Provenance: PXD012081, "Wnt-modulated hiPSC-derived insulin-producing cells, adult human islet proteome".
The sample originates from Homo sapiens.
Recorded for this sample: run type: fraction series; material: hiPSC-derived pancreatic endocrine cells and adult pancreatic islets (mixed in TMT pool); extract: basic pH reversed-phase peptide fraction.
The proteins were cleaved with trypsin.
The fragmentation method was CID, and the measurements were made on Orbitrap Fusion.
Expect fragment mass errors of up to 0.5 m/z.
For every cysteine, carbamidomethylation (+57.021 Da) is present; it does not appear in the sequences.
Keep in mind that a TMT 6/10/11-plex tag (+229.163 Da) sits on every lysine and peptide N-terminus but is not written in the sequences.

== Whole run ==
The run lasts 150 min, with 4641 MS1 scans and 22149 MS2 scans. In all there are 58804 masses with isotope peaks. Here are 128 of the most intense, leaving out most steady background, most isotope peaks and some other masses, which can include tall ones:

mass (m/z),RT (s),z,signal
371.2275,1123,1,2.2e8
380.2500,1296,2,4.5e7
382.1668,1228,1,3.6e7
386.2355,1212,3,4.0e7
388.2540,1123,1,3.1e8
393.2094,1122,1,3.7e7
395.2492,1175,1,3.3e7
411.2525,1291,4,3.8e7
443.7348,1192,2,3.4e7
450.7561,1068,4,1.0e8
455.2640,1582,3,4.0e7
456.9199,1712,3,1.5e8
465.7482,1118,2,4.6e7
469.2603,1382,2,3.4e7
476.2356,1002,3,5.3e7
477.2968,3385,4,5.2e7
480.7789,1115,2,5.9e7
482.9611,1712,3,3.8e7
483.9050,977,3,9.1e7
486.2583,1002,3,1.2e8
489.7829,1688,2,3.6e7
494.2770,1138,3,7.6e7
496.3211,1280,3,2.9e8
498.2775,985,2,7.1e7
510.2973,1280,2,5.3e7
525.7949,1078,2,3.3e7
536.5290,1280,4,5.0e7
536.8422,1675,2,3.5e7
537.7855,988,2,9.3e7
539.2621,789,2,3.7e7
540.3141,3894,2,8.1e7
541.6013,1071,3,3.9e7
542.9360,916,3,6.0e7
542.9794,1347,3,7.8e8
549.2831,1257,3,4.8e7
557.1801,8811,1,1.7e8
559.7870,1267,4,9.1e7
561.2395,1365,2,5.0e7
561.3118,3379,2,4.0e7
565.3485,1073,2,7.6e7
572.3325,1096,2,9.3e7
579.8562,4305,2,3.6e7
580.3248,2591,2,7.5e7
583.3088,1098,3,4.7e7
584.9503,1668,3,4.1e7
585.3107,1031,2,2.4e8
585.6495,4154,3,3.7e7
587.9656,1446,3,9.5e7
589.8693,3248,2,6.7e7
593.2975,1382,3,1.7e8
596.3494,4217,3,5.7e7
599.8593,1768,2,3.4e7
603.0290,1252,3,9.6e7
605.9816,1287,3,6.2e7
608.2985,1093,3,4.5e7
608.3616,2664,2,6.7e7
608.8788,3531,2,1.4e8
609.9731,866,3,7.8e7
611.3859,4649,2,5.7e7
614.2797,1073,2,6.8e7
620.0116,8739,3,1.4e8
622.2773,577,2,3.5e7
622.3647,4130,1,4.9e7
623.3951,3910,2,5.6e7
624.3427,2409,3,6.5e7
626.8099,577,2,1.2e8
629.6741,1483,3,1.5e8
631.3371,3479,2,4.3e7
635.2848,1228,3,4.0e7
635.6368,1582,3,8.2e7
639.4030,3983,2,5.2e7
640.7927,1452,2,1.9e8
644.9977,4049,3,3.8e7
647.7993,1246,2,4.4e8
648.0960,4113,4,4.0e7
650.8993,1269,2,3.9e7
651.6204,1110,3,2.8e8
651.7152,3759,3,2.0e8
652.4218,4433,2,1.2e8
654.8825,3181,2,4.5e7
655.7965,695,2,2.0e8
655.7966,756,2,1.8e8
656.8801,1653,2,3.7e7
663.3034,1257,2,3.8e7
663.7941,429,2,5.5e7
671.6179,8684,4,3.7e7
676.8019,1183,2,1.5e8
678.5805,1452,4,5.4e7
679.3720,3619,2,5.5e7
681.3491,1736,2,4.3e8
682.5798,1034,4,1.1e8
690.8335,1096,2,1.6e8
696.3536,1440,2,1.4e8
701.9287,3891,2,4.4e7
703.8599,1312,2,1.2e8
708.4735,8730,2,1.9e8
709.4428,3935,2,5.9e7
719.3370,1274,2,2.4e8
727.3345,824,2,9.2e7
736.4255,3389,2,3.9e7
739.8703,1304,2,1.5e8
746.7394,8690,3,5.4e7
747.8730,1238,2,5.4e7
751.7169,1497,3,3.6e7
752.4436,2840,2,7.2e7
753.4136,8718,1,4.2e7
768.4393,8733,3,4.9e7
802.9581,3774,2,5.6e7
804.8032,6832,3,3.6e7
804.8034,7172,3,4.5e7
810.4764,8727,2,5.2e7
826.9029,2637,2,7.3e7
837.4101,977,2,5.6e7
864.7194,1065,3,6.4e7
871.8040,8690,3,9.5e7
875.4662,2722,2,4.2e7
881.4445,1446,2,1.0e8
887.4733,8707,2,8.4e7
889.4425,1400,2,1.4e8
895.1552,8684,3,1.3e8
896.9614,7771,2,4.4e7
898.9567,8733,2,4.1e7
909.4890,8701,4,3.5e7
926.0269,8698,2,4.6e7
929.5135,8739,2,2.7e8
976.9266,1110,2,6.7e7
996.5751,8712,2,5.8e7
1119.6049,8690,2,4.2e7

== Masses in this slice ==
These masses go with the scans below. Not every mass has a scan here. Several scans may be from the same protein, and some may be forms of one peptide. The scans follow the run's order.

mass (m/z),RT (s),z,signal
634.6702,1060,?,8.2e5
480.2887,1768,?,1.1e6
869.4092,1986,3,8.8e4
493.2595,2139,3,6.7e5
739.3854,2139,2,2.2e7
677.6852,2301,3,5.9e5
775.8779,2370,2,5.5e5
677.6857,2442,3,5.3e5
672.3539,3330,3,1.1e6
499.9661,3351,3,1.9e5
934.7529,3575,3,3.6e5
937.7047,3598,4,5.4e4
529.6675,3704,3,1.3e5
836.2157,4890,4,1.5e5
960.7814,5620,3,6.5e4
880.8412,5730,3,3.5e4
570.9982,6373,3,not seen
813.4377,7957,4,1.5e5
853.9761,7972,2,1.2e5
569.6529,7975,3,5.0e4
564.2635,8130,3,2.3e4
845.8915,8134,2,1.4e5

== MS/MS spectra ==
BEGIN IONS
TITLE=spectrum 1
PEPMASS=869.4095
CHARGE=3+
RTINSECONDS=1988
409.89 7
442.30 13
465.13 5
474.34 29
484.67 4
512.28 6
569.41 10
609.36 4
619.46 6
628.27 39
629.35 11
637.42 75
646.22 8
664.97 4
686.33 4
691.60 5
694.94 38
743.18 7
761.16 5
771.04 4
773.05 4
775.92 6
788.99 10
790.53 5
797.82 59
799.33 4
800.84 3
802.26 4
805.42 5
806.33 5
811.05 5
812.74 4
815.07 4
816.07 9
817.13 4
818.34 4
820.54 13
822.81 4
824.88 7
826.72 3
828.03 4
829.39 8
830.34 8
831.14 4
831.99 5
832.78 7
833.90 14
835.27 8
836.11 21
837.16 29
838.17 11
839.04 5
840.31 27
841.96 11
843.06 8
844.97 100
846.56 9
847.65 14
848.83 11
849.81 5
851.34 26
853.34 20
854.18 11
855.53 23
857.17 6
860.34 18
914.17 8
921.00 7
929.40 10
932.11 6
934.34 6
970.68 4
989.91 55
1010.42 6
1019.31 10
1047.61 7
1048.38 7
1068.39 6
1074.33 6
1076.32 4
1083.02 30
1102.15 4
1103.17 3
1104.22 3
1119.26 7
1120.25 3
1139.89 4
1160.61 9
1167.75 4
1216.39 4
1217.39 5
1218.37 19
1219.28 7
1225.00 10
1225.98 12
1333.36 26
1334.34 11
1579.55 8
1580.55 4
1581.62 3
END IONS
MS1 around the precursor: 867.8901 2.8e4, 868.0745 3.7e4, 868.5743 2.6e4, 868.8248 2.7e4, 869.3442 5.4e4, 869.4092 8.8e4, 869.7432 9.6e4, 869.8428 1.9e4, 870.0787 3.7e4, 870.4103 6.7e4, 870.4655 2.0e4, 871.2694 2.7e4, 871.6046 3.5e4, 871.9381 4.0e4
Possible sequences: {"GPQGPP(+15.99)GPP(+15.99)GDDGMRGEDGEIGPR": 0.60}
From: Collagen alpha-1(XI) chain (COL11A1, P12107), if the peptide is right
Matched peaks: 442.30 is y4 | 512.28 is b3 | 628.27 is y6 | 629.35 is y6 isotope | 637.42 is y12++ | 694.94 is y13++ | 743.18 is y7 | 818.34 is b7-H2O | 836.11 is b7 | 837.16 is y16++ | 914.17 is y18++ | 929.40 is y9 | 989.91 is b18++ | 1019.31 is y20++ | 1083.02 is b20++ | 1160.61 is y23++ | 1218.37 is b11 | 1219.28 is b11 isotope | 1333.36 is b12 | 1334.34 is b12 isotope

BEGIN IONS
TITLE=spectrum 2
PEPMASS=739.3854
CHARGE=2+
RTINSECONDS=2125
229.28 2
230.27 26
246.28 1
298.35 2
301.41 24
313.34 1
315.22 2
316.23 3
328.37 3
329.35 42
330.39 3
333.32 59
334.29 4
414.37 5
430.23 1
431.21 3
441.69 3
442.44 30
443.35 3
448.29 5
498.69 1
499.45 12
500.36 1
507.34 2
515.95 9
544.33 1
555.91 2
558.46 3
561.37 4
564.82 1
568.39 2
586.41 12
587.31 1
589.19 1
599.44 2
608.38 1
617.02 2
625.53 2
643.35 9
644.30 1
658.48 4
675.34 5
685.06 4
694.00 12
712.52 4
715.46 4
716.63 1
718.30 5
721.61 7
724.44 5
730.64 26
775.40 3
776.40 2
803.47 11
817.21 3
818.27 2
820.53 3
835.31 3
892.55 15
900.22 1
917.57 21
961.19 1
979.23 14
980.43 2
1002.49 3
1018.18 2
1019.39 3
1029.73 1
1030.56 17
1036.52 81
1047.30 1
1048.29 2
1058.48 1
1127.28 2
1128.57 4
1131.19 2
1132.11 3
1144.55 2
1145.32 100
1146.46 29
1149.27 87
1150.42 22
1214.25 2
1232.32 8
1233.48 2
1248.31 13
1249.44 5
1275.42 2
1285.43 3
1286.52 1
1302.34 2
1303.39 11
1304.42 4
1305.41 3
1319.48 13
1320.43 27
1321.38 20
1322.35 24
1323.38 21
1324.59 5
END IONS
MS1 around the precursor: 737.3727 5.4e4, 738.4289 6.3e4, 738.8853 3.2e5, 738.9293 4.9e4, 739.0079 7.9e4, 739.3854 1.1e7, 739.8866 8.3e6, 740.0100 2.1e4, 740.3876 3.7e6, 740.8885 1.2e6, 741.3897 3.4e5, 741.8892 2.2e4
Possible sequences: {"VIGSGCNLDSAR": 0.99}
From: L-lactate dehydrogenase B chain (LDHB, P07195) (or a close relative)
Matched peaks: 301.41 is a1 | 315.22 is y3-H2O | 316.23 is y3-NH3 | 329.35 is b1 | 333.32 is y3 | 414.37 is a2 | 431.21 is y4-NH3 | 442.44 is b2 | 443.35 is b2 isotope | 448.29 is y4 | 499.45 is b3 | 500.36 is b3 isotope | 558.46 is a4 | 561.37 is y5 | 586.41 is b4 | 587.31 is b4 isotope | 625.53 is b5-H2O | 643.35 is b5 | 644.30 is b5 isotope | 658.48 is y6-NH3 | 675.34 is y6 | 730.64 is precursor-H2O++ | 803.47 is b6 | 892.55 is y8 | 917.57 is b7 | 1019.39 is y10-NH3 | 1030.56 is b8 | 1036.52 is y10 | 1128.57 is b9-NH3

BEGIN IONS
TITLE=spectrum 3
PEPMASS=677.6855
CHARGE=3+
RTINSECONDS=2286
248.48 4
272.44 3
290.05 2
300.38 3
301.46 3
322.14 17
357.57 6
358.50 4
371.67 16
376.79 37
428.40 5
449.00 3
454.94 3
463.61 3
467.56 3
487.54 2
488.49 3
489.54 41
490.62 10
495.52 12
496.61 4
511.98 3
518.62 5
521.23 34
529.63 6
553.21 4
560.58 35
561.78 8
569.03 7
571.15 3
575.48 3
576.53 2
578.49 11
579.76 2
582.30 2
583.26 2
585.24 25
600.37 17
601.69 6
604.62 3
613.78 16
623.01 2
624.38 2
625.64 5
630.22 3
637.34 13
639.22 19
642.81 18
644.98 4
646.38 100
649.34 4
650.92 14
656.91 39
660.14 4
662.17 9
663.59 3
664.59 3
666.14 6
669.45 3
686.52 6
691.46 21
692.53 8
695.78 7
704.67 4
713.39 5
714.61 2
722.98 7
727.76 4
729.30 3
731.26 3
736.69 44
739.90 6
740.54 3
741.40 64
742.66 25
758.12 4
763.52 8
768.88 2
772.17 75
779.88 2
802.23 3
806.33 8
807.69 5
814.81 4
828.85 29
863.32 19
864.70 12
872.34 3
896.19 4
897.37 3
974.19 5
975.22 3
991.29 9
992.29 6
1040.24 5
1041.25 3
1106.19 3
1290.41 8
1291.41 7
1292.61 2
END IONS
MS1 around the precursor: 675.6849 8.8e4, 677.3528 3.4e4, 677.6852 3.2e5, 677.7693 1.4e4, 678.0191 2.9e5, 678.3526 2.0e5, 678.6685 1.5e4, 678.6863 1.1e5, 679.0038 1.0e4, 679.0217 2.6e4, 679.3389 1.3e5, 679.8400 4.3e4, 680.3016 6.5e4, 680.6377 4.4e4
Possible sequences: {"AGHM(+15.99)VPSDQGDMALK": 0.99}
From: Retinoid-inducible serine carboxypeptidase (SCPEP1, Q9HB40)
Matched peaks: 322.14 is b4++ | 371.67 is b5++ | 489.54 is y2 | 490.62 is y2 isotope | 495.52 is b3 | 521.23 is b8++ | 560.58 is y3 | 585.24 is b9++ | 613.78 is b10++ | 662.17 is b11-H2O++ | 691.46 is y4 | 692.53 is y4 isotope | 736.69 is b12++ | 741.40 is b5 | 772.17 is b13++ | 828.85 is b14++ or y13-H2O++

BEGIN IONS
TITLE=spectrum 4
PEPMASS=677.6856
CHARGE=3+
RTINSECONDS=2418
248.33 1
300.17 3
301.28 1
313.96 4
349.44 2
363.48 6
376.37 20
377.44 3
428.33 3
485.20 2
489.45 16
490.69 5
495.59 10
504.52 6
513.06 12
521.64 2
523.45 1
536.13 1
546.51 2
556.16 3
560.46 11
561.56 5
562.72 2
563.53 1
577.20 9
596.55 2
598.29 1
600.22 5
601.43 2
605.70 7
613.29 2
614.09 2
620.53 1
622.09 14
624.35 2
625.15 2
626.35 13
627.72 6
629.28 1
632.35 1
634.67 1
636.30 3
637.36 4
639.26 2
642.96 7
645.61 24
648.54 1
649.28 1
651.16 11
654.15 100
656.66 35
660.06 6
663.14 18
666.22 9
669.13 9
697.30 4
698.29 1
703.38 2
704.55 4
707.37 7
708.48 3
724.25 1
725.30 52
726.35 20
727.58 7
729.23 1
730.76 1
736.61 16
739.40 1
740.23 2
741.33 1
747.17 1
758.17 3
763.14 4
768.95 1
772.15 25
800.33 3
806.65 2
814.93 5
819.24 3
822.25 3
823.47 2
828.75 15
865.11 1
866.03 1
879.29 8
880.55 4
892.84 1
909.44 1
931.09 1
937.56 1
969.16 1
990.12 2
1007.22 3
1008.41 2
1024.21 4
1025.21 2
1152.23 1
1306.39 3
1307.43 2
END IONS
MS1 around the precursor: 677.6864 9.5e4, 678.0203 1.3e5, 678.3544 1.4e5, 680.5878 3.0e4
The same precursor as scan 3, but 2 min later. A modification may sit on another residue here, which would move the fragments between the two sites. Recurring here: that scan's b12++, b13++, y2 and y3.
Possible sequences: {"AGHMVPSDQGDM(+15.99)ALK": 0.99}
From: Retinoid-inducible serine carboxypeptidase (SCPEP1, Q9HB40)
Matched peaks: 376.37 is y1 | 377.44 is y1 isotope | 489.45 is y2 | 495.59 is y7-H2O++ or b3 | 513.06 is b8++ | 560.46 is y3 | 561.56 is y3 isotope | 577.20 is b9++ | 626.35 is b4 | 654.15 is y10++ | 663.14 is b11++ | 703.38 is y11++ | 725.30 is b5 | 726.35 is b5 isotope | 736.61 is b12++ | 772.15 is b13++ | 828.75 is b14++ or y13-H2O++

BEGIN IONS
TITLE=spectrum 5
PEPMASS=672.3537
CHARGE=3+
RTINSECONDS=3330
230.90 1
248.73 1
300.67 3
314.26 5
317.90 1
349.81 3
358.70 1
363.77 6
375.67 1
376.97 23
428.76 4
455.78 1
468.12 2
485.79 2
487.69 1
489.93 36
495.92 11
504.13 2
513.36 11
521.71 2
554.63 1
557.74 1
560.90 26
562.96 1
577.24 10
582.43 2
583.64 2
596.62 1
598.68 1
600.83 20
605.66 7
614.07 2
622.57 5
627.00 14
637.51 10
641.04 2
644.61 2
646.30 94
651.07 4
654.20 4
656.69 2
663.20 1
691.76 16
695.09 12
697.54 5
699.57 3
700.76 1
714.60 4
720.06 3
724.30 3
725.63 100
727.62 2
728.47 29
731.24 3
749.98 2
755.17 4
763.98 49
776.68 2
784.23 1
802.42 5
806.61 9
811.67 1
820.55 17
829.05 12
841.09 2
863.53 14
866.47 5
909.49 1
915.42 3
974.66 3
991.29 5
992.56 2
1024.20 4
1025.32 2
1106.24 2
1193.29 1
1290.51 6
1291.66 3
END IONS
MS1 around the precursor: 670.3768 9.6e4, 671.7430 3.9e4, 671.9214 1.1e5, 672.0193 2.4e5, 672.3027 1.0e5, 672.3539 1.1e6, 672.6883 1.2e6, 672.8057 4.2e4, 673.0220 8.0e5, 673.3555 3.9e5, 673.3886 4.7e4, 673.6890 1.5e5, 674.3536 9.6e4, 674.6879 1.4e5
Compared with scan 3, this peptide measures about 16.00 Da lighter. Shared peaks include scan 3's y4. Shifted by that mass, divided by the ion's charge: scan 3's b5 to 725.63, b9++ to 577.24, b10++ to 605.66, b12++ to 728.47, b13++ to 763.98.
Possible sequences: {"AGHMVPSDQGDMALK": 0.99}
From: Retinoid-inducible serine carboxypeptidase (SCPEP1, Q9HB40)
Matched peaks: 577.24 is b9++ | 605.66 is b10++ | 646.30 is y10++ | 691.76 is y4 | 697.54 is a5 | 725.63 is b5 | 728.47 is b12++ | 763.98 is b13++ | 806.61 is y5 | 820.55 is b14++ or y13-H2O++ | 863.53 is y6 | 974.66 is y7-NH3

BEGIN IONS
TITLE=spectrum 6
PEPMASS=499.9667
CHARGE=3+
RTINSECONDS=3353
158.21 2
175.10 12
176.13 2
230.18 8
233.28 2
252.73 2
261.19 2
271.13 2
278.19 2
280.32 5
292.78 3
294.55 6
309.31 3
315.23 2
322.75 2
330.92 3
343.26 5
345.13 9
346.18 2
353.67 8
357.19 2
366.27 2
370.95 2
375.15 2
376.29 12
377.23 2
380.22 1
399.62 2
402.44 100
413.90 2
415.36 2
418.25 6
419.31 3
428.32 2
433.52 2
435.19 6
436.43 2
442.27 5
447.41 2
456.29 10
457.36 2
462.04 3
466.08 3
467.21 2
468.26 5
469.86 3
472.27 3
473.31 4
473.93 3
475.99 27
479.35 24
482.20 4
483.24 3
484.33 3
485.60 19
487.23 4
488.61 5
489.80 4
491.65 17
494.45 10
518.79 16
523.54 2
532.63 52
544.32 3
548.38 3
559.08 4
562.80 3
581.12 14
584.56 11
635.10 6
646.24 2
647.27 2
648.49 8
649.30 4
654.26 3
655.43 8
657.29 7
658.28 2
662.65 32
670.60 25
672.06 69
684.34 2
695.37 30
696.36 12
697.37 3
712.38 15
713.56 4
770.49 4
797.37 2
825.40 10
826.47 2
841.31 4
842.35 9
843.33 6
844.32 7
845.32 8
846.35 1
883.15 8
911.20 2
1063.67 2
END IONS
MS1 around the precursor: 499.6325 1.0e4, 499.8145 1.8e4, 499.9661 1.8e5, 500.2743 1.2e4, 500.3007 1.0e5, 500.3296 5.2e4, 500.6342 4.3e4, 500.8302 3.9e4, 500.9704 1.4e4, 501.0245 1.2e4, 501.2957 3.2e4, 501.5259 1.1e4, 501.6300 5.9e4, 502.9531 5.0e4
Possible sequences: {"KTDFIPYR": 0.99}
From: Kinesin-like protein KIF1A (KIF1A, Q12756) (or a close relative)
Matched peaks: 175.10 is y1 | 345.13 is b2++ | 402.44 is b3++ | 435.19 is y3 | 456.29 is y7++ | 475.99 is b4++ | 532.63 is b5++ | 548.38 is y4 | 581.12 is b6++ | 662.65 is b7++ | 670.60 is b2-H2O | 695.37 is y5 | 696.36 is y5 isotope | 1063.67 is b5

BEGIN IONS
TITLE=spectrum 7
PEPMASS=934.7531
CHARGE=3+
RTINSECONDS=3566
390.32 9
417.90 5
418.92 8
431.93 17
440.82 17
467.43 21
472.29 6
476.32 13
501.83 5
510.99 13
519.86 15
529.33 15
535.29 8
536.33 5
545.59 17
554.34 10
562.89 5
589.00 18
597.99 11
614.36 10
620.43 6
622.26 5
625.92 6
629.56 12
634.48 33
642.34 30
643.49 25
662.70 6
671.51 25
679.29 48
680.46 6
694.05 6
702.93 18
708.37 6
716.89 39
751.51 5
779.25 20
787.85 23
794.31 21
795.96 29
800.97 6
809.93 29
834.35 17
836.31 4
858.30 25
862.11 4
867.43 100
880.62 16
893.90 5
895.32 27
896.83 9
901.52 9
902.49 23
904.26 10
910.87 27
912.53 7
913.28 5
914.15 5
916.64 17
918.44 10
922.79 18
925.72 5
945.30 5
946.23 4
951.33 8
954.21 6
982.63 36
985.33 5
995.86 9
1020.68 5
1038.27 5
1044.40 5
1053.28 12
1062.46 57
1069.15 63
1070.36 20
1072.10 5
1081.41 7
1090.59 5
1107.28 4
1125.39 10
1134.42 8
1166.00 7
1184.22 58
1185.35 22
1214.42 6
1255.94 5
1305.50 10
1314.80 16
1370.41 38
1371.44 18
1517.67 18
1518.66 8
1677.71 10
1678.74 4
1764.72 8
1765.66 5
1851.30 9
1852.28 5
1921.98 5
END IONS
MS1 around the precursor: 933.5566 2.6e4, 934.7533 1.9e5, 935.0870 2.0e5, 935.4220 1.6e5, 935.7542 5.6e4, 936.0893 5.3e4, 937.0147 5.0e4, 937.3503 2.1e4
Possible sequences: {"NGAGLHTASSCFWDSSTDGSCTVR": 0.99}
From: Dynein light chain Tctex-type 1 (DYNLT1, P63172)
Matched peaks: 390.32 is b6++ | 440.82 is b7++ | 472.29 is b3 | 476.32 is b8++ | 519.86 is b9++ | 529.33 is b4 | 535.29 is y4 | 614.36 is a5 | 622.26 is y5 | 642.34 is b5 | 679.29 is y6 | 680.46 is y6 isotope | 716.89 is b12++ | 779.25 is b6 | 794.31 is y7 | 800.97 is b13-H2O++ | 809.93 is b13++ | 858.30 is b14-H2O++ | 867.43 is b14++ | 880.62 is b7 | 895.32 is y8 | 910.87 is b15++ | 951.33 is b8 | 982.63 is y9 | 995.86 is b17-H2O++ | 1062.46 is b18++ | 1069.15 is y10 | 1125.39 is b10 or b20-H2O++ | 1134.42 is b20++ | 1166.00 is y21++ | 1184.22 is y11 | 1185.35 is y11 isotope | 1214.42 is b21++ | 1255.94 is b22-H2O++ | 1305.50 is b23-H2O++ | 1314.80 is b23++ | 1370.41 is y12 | 1371.44 is y12 isotope | 1517.67 is y13 | 1518.66 is y13 isotope | 1677.71 is y14 | 1678.74 is y14 isotope | 1764.72 is y15 | 1765.66 is y15 isotope

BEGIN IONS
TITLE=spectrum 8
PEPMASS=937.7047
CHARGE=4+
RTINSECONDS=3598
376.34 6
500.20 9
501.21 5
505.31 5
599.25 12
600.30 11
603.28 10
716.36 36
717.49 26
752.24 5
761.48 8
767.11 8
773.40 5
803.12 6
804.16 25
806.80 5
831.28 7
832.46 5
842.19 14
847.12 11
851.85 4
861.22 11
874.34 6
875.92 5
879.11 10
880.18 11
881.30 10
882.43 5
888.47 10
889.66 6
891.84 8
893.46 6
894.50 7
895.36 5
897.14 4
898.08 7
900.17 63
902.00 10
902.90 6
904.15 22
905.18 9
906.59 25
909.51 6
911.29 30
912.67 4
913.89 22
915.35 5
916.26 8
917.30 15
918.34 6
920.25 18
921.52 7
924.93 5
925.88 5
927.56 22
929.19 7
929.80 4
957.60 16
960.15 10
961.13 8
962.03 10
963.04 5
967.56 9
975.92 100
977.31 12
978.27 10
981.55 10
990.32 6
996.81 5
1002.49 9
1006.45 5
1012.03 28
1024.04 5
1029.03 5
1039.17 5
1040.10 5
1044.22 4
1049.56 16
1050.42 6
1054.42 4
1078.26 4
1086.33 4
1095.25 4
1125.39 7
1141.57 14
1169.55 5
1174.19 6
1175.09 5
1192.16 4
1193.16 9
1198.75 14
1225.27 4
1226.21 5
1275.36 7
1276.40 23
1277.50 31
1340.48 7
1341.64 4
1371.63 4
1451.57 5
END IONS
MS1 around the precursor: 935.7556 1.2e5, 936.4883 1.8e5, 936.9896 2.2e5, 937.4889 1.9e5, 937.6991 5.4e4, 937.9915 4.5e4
Possible sequences: {"EEDLEDKNNFGAEPPHQNGECYPNEK": 0.99}
From: Heat shock protein 105 kDa (HSPH1, Q92598)
Matched peaks: 376.34 is y1 | 505.31 is y2 | 603.28 is b3 | 716.36 is y4 or b4 | 847.12 is b10++ | 900.17 is y13++ | 904.15 is b20+++ | 911.29 is b12++ | 975.92 is b13++ | 1024.04 is b14++ | 1049.56 is y23+++

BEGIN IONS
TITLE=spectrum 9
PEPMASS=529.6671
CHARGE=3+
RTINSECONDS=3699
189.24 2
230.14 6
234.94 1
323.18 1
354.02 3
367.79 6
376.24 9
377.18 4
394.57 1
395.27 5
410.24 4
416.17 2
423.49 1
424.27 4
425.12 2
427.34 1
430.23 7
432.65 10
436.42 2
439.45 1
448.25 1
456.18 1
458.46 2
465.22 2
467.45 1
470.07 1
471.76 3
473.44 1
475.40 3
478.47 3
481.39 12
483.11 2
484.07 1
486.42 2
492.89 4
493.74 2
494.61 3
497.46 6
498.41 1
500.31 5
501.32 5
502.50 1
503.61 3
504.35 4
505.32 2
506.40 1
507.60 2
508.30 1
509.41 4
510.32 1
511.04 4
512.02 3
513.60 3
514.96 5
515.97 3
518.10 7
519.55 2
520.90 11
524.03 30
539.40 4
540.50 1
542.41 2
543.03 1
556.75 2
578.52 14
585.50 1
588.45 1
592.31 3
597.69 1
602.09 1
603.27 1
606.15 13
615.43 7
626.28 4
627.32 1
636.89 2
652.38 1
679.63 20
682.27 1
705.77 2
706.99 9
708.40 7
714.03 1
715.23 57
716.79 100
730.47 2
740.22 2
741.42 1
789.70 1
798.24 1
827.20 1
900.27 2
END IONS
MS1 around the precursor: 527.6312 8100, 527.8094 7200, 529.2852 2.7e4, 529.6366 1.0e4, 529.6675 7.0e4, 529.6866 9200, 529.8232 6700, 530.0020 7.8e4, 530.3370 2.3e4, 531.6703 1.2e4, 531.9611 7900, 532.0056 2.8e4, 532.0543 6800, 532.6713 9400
Possible sequences: {"FKLNSYK": 0.98}
From: Paired amphipathic helix protein Sin3a (SIN3A, Q96ST3)
Matched peaks: 376.24 is y1 | 481.39 is b4++ | 524.03 is precursor-H2O+++ | 539.40 is y2 | 540.50 is y2 isotope | 606.15 is y6++ | 626.28 is y3 | 627.32 is y3 isotope

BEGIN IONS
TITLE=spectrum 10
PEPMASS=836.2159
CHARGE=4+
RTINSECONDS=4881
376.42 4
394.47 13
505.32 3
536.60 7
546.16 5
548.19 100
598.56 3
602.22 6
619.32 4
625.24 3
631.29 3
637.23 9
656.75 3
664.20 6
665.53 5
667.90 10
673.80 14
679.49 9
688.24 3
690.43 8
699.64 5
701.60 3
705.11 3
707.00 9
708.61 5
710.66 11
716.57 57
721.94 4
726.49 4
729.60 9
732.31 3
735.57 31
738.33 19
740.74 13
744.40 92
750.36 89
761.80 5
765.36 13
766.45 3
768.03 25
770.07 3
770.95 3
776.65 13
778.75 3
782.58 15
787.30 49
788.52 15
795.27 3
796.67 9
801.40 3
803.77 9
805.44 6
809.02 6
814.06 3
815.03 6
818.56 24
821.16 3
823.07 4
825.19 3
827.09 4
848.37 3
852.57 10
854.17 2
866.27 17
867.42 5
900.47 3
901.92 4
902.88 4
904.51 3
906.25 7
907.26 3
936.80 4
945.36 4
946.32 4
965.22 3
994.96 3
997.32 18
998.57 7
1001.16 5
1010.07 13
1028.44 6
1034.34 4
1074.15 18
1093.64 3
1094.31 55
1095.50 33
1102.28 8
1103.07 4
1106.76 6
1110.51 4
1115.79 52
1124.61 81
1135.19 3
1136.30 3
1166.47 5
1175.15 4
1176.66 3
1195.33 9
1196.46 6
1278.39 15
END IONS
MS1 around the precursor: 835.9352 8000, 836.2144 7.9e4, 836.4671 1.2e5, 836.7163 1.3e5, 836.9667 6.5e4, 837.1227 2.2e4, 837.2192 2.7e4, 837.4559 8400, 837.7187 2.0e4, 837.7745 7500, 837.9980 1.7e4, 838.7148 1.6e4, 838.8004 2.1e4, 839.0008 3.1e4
Possible sequences: {"VSKPSQLQAHTPASQQTPPLPPYASPR": 0.99}
From: Paired amphipathic helix protein Sin3a (SIN3A, Q96ST3)
Matched peaks: 673.80 is b15+++ | 716.57 is b16+++ | 750.36 is b17+++ | 768.03 is b10++ | 782.58 is b18+++ | 787.30 is y7 | 818.56 is b11++ | 852.57 is b20+++ or b4-H2O | 900.47 is y8 | 997.32 is y9 | 1010.07 is b15++ | 1074.15 is b16++ | 1094.31 is y10 | 1095.50 is y10 isotope | 1124.61 is b17++ | 1195.33 is y11 | 1196.46 is y11 isotope | 1278.39 is b20++

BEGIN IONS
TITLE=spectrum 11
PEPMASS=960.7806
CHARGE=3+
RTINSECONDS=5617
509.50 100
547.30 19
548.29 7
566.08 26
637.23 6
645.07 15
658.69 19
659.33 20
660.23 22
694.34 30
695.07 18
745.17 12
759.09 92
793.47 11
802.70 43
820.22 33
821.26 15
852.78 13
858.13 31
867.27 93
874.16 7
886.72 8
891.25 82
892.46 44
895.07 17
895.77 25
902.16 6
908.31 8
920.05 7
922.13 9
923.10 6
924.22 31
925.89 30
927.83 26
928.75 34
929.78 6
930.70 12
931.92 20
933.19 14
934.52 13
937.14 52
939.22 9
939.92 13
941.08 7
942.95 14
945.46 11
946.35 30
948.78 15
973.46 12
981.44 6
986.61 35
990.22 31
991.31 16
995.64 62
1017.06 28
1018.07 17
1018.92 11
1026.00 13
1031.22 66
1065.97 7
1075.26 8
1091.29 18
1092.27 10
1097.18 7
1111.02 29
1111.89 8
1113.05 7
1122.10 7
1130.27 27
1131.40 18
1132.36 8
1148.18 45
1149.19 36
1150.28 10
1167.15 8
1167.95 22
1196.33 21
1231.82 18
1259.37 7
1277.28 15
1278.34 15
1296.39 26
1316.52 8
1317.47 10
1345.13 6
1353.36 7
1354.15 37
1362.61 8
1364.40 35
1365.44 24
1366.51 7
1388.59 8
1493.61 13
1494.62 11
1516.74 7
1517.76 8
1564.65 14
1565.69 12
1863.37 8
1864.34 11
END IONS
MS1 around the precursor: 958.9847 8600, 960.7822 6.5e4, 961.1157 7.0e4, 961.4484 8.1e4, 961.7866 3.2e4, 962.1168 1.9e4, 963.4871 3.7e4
Possible sequences: {"RGSENEDLWAESEGTVACLGAEDR": 0.99}
From: Peroxisomal membrane protein PEX13 (PEX13, Q92968)
Matched peaks: 509.50 is b7++ | 658.69 is b9++ | 660.23 is y6 | 694.34 is b10++ | 745.17 is a5 | 759.09 is b11++ | 802.70 is b12++ | 820.22 is y7 | 821.26 is y7 isotope | 891.25 is y8 | 895.77 is b14++ | 902.16 is b6 | 946.35 is b15++ | 990.22 is y9 | 991.31 is y9 isotope | 995.64 is b16++ | 1031.22 is b17++ | 1091.29 is y10 | 1092.27 is y10 isotope | 1111.02 is b18++ | 1130.27 is b8 or y11-H2O | 1148.18 is y11 | 1149.19 is y11 isotope | 1196.33 is b20++ | 1231.82 is b21++ | 1259.37 is y12-H2O | 1277.28 is y12 | 1278.34 is y12 isotope | 1296.39 is b22++ | 1316.52 is b9 | 1353.36 is b23++ | 1364.40 is y13 | 1365.44 is y13 isotope | 1493.61 is y14 | 1494.62 is y14 isotope | 1516.74 is b11 | 1564.65 is y15 | 1565.69 is y15 isotope

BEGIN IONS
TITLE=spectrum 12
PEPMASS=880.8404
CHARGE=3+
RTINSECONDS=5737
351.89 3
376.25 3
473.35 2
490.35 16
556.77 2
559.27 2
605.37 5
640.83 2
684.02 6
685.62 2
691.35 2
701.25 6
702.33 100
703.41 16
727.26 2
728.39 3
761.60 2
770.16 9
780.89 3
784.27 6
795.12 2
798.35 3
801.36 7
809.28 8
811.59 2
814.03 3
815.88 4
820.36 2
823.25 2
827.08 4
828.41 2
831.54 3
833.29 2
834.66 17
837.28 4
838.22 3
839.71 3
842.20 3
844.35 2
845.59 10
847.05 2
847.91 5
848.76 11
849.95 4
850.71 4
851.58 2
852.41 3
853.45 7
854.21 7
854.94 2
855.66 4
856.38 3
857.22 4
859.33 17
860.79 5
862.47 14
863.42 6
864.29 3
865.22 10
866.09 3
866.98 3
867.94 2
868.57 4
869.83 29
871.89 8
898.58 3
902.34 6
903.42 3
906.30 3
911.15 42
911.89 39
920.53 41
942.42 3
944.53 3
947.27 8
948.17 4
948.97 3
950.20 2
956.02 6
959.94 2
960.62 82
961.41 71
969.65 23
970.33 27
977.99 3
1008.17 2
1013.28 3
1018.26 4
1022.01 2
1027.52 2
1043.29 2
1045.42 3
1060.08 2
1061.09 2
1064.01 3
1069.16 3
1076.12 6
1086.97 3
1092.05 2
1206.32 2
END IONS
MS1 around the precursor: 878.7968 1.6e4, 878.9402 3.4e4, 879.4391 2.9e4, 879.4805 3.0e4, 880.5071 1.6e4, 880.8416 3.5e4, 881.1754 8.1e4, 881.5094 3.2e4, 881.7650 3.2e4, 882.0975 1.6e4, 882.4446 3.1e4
Possible sequences: {"EKLIAPVAEEEATVPN(+0.98)NK": 0.98}
From: L-lactate dehydrogenase B chain (LDHB, P07195)
Matched peaks: 376.25 is y1 | 490.35 is y2 | 702.33 is y4 | 703.41 is y4 isotope | 770.16 is b10++ | 834.66 is b11++ | 869.83 is b12++ | 911.89 is b13-H2O++ or b13-NH3++ | 920.53 is b13++ | 970.33 is b14++

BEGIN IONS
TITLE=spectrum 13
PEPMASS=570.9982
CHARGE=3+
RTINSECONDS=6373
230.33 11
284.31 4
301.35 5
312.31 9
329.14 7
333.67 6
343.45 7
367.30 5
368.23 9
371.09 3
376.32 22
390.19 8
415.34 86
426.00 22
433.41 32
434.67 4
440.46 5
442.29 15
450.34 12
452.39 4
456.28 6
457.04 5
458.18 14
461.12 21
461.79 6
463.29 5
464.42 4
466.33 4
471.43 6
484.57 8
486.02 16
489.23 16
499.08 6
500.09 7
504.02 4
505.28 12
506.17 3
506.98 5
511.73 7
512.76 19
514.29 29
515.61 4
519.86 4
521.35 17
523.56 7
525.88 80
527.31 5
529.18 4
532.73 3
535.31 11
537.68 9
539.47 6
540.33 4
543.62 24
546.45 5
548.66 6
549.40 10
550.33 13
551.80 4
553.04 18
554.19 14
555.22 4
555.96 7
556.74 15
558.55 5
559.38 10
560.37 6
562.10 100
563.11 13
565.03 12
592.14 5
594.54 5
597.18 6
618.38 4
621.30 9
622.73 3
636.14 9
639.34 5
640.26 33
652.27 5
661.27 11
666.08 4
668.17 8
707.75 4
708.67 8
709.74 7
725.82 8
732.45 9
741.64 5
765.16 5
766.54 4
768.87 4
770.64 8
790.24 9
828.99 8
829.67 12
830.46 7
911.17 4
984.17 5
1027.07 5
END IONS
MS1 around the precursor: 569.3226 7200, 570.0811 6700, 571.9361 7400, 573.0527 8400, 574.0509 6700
Possible sequences: {"DLAHLAAEVEGK": 0.99}
From: E3 ubiquitin-protein ligase TRIM39 (TRIM39, Q9HCM9)
Matched peaks: 376.32 is y1 | 415.34 is y2-H2O | 426.00 is b6++ | 433.41 is y2 | 458.18 is b2 | 461.12 is b7++ | 525.88 is b8++ | 529.18 is b3 | 562.10 is y3 | 563.11 is y3 isotope | 565.03 is precursor-H2O+++ | 640.26 is b10++ | 661.27 is y4 | 790.24 is y5

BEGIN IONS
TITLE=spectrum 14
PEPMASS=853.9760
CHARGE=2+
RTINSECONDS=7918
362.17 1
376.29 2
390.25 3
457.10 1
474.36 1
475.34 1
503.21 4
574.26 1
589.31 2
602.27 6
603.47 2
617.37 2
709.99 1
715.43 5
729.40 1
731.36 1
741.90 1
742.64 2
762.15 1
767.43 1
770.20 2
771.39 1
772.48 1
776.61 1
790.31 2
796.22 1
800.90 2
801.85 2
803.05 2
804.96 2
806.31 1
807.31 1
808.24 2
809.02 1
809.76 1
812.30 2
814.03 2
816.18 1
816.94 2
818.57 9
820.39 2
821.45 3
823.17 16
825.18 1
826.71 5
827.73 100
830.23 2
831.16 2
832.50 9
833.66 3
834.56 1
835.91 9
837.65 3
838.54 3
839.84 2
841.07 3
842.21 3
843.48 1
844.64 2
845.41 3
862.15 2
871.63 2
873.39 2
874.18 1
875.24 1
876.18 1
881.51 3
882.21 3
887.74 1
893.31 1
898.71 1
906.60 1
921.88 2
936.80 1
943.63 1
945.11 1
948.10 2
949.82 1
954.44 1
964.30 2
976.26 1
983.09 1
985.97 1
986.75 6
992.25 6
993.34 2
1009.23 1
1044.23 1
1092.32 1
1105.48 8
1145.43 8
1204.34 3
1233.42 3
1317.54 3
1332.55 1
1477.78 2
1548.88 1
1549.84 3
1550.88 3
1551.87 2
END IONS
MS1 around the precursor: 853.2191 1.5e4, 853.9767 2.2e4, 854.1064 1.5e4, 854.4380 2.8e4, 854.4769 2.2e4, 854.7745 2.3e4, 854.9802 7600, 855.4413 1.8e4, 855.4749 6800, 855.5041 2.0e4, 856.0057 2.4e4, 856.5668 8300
Possible sequences: {"CLVIFNQEVISR": 0.99}
From: Paired amphipathic helix protein Sin3a (SIN3A, Q96ST3)
Matched peaks: 390.25 is b1 | 503.21 is b2 | 602.27 is b3 | 715.43 is b4 | 992.25 is y8 | 993.34 is y8 isotope | 1105.48 is y9 | 1233.42 is b8 | 1317.54 is y11

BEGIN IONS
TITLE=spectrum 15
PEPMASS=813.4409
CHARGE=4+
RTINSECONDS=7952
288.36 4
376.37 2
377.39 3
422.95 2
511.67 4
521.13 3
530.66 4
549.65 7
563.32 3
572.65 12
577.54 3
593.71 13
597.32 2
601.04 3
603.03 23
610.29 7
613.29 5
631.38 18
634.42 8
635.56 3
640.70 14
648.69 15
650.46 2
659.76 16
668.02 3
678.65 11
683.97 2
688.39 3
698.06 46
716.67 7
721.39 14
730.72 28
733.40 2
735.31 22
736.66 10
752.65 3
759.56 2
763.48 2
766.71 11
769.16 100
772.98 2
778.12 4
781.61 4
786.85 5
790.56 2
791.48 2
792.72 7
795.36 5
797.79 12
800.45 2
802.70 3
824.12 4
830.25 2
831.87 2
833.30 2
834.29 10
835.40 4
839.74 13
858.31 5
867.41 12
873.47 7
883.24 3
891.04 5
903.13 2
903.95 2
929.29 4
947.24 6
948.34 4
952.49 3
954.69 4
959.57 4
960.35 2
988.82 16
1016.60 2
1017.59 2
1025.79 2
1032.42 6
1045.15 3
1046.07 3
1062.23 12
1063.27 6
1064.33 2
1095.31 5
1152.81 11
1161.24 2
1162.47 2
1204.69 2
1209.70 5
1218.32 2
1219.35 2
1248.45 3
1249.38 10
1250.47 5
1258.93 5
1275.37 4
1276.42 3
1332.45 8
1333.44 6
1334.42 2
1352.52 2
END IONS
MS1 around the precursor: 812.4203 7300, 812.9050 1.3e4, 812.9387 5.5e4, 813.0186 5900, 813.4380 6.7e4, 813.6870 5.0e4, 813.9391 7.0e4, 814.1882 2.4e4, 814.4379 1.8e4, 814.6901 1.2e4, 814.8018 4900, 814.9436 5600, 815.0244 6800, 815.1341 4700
Possible sequences: {"CPKPVIAAVHGGCIGGGVDLVTACDIR": 0.99}
From: Delta(3,5)-Delta(2,4)-dienoyl-CoA isomerase, mitochondrial (ECH1, Q13011)
Matched peaks: 640.70 is b14+++ | 648.69 is b8++ | 678.65 is b16+++ | 698.06 is b9++ | 730.72 is b18+++ | 735.31 is y6 | 766.71 is b10++ | 769.16 is b19+++ | 834.29 is y7 | 835.40 is y7 isotope | 839.74 is b21+++ | 988.82 is b15++ or b25+++ | 1062.23 is y9 | 1063.27 is y9 isotope | 1152.81 is b19++ | 1332.45 is y13 | 1333.44 is y13 isotope

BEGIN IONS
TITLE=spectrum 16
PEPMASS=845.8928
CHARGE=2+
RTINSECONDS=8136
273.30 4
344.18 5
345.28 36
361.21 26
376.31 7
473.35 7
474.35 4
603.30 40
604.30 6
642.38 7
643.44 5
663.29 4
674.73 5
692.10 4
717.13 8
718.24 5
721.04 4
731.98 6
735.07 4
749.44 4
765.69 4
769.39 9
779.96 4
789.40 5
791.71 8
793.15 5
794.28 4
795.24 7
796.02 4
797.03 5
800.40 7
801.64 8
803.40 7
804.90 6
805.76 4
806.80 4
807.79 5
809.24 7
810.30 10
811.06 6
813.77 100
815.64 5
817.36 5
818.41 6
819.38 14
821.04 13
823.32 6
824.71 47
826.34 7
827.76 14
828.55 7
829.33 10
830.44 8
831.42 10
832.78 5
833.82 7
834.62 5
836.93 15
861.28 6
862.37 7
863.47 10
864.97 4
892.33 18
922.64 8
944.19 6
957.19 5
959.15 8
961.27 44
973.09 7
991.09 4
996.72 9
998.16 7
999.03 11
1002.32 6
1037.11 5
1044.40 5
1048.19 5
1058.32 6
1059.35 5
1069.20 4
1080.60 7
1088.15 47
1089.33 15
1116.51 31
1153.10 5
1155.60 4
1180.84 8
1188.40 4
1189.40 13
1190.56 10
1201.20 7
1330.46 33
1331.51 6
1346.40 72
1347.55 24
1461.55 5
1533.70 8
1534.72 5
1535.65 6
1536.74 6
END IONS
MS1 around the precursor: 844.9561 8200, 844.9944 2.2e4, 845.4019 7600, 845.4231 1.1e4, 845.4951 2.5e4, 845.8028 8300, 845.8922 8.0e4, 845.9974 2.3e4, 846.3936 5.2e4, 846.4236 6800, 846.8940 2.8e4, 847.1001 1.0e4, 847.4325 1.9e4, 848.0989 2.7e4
Possible sequences: {"N(+0.98)ASCYFDIEWR": 0.98}
From: Fascin (FSCN1, Q16658)
Matched peaks: 344.18 is y2-NH3 | 345.28 is b1 | 361.21 is y2 | 603.30 is y4 | 604.30 is y4 isotope | 663.29 is b4 | 809.24 is b5-NH3 | 826.34 is b5 | 836.93 is precursor-H2O++ | 1088.15 is b7 | 1089.33 is b7 isotope | 1188.40 is y8 | 1330.46 is b9 | 1331.51 is b9 isotope | 1346.40 is y10 | 1347.55 is y10 isotope

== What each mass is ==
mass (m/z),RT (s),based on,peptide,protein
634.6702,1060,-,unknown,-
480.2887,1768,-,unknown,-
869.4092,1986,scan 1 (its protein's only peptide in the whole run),GPQGPP(+15.99)GPP(+15.99)GDDGMRGEDGEIGPR (uncertain),"COL11A1, if the peptide is right (rests on one peptide)"
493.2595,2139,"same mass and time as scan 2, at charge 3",VIGSGCNLDSAR,LDHB (or a close relative)
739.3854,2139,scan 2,VIGSGCNLDSAR,LDHB (or a close relative)
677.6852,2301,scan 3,AGHM(+15.99)VPSDQGDMALK,SCPEP1
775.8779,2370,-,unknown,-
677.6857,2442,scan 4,AGHMVPSDQGDM(+15.99)ALK,SCPEP1
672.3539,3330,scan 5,AGHMVPSDQGDMALK,SCPEP1
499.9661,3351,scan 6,KTDFIPYR,KIF1A (or a close relative)
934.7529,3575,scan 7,NGAGLHTASSCFWDSSTDGSCTVR,DYNLT1
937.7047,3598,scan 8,EEDLEDKNNFGAEPPHQNGECYPNEK,HSPH1
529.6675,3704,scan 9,FKLNSYK,SIN3A
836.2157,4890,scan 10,VSKPSQLQAHTPASQQTPPLPPYASPR,SIN3A
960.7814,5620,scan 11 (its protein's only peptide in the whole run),RGSENEDLWAESEGTVACLGAEDR,PEX13 (rests on one peptide)
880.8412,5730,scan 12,EKLIAPVAEEEATVPN(+0.98)NK,LDHB
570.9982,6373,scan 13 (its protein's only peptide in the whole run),DLAHLAAEVEGK,TRIM39 (rests on one peptide)
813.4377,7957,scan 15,CPKPVIAAVHGGCIGGGVDLVTACDIR,ECH1
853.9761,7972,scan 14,CLVIFNQEVISR,SIN3A
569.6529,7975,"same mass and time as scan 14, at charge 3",CLVIFNQEVISR,SIN3A
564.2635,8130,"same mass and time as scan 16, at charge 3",N(+0.98)ASCYFDIEWR,FSCN1
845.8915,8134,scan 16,N(+0.98)ASCYFDIEWR,FSCN1

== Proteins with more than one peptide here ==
- Scans 2 and 12: 2 peptides of L-lactate dehydrogenase B chain (LDHB, P07195). These scans cover residues 6-23 and 159-170 of its 334 residues. 1 of the peptides could also come from a close relative.
- Scans 9, 10 and 14: 3 peptides of Paired amphipathic helix protein Sin3a (SIN3A, Q96ST3). These scans cover residues 250-276, 486-497 and 1169-1175 of its 1273 residues.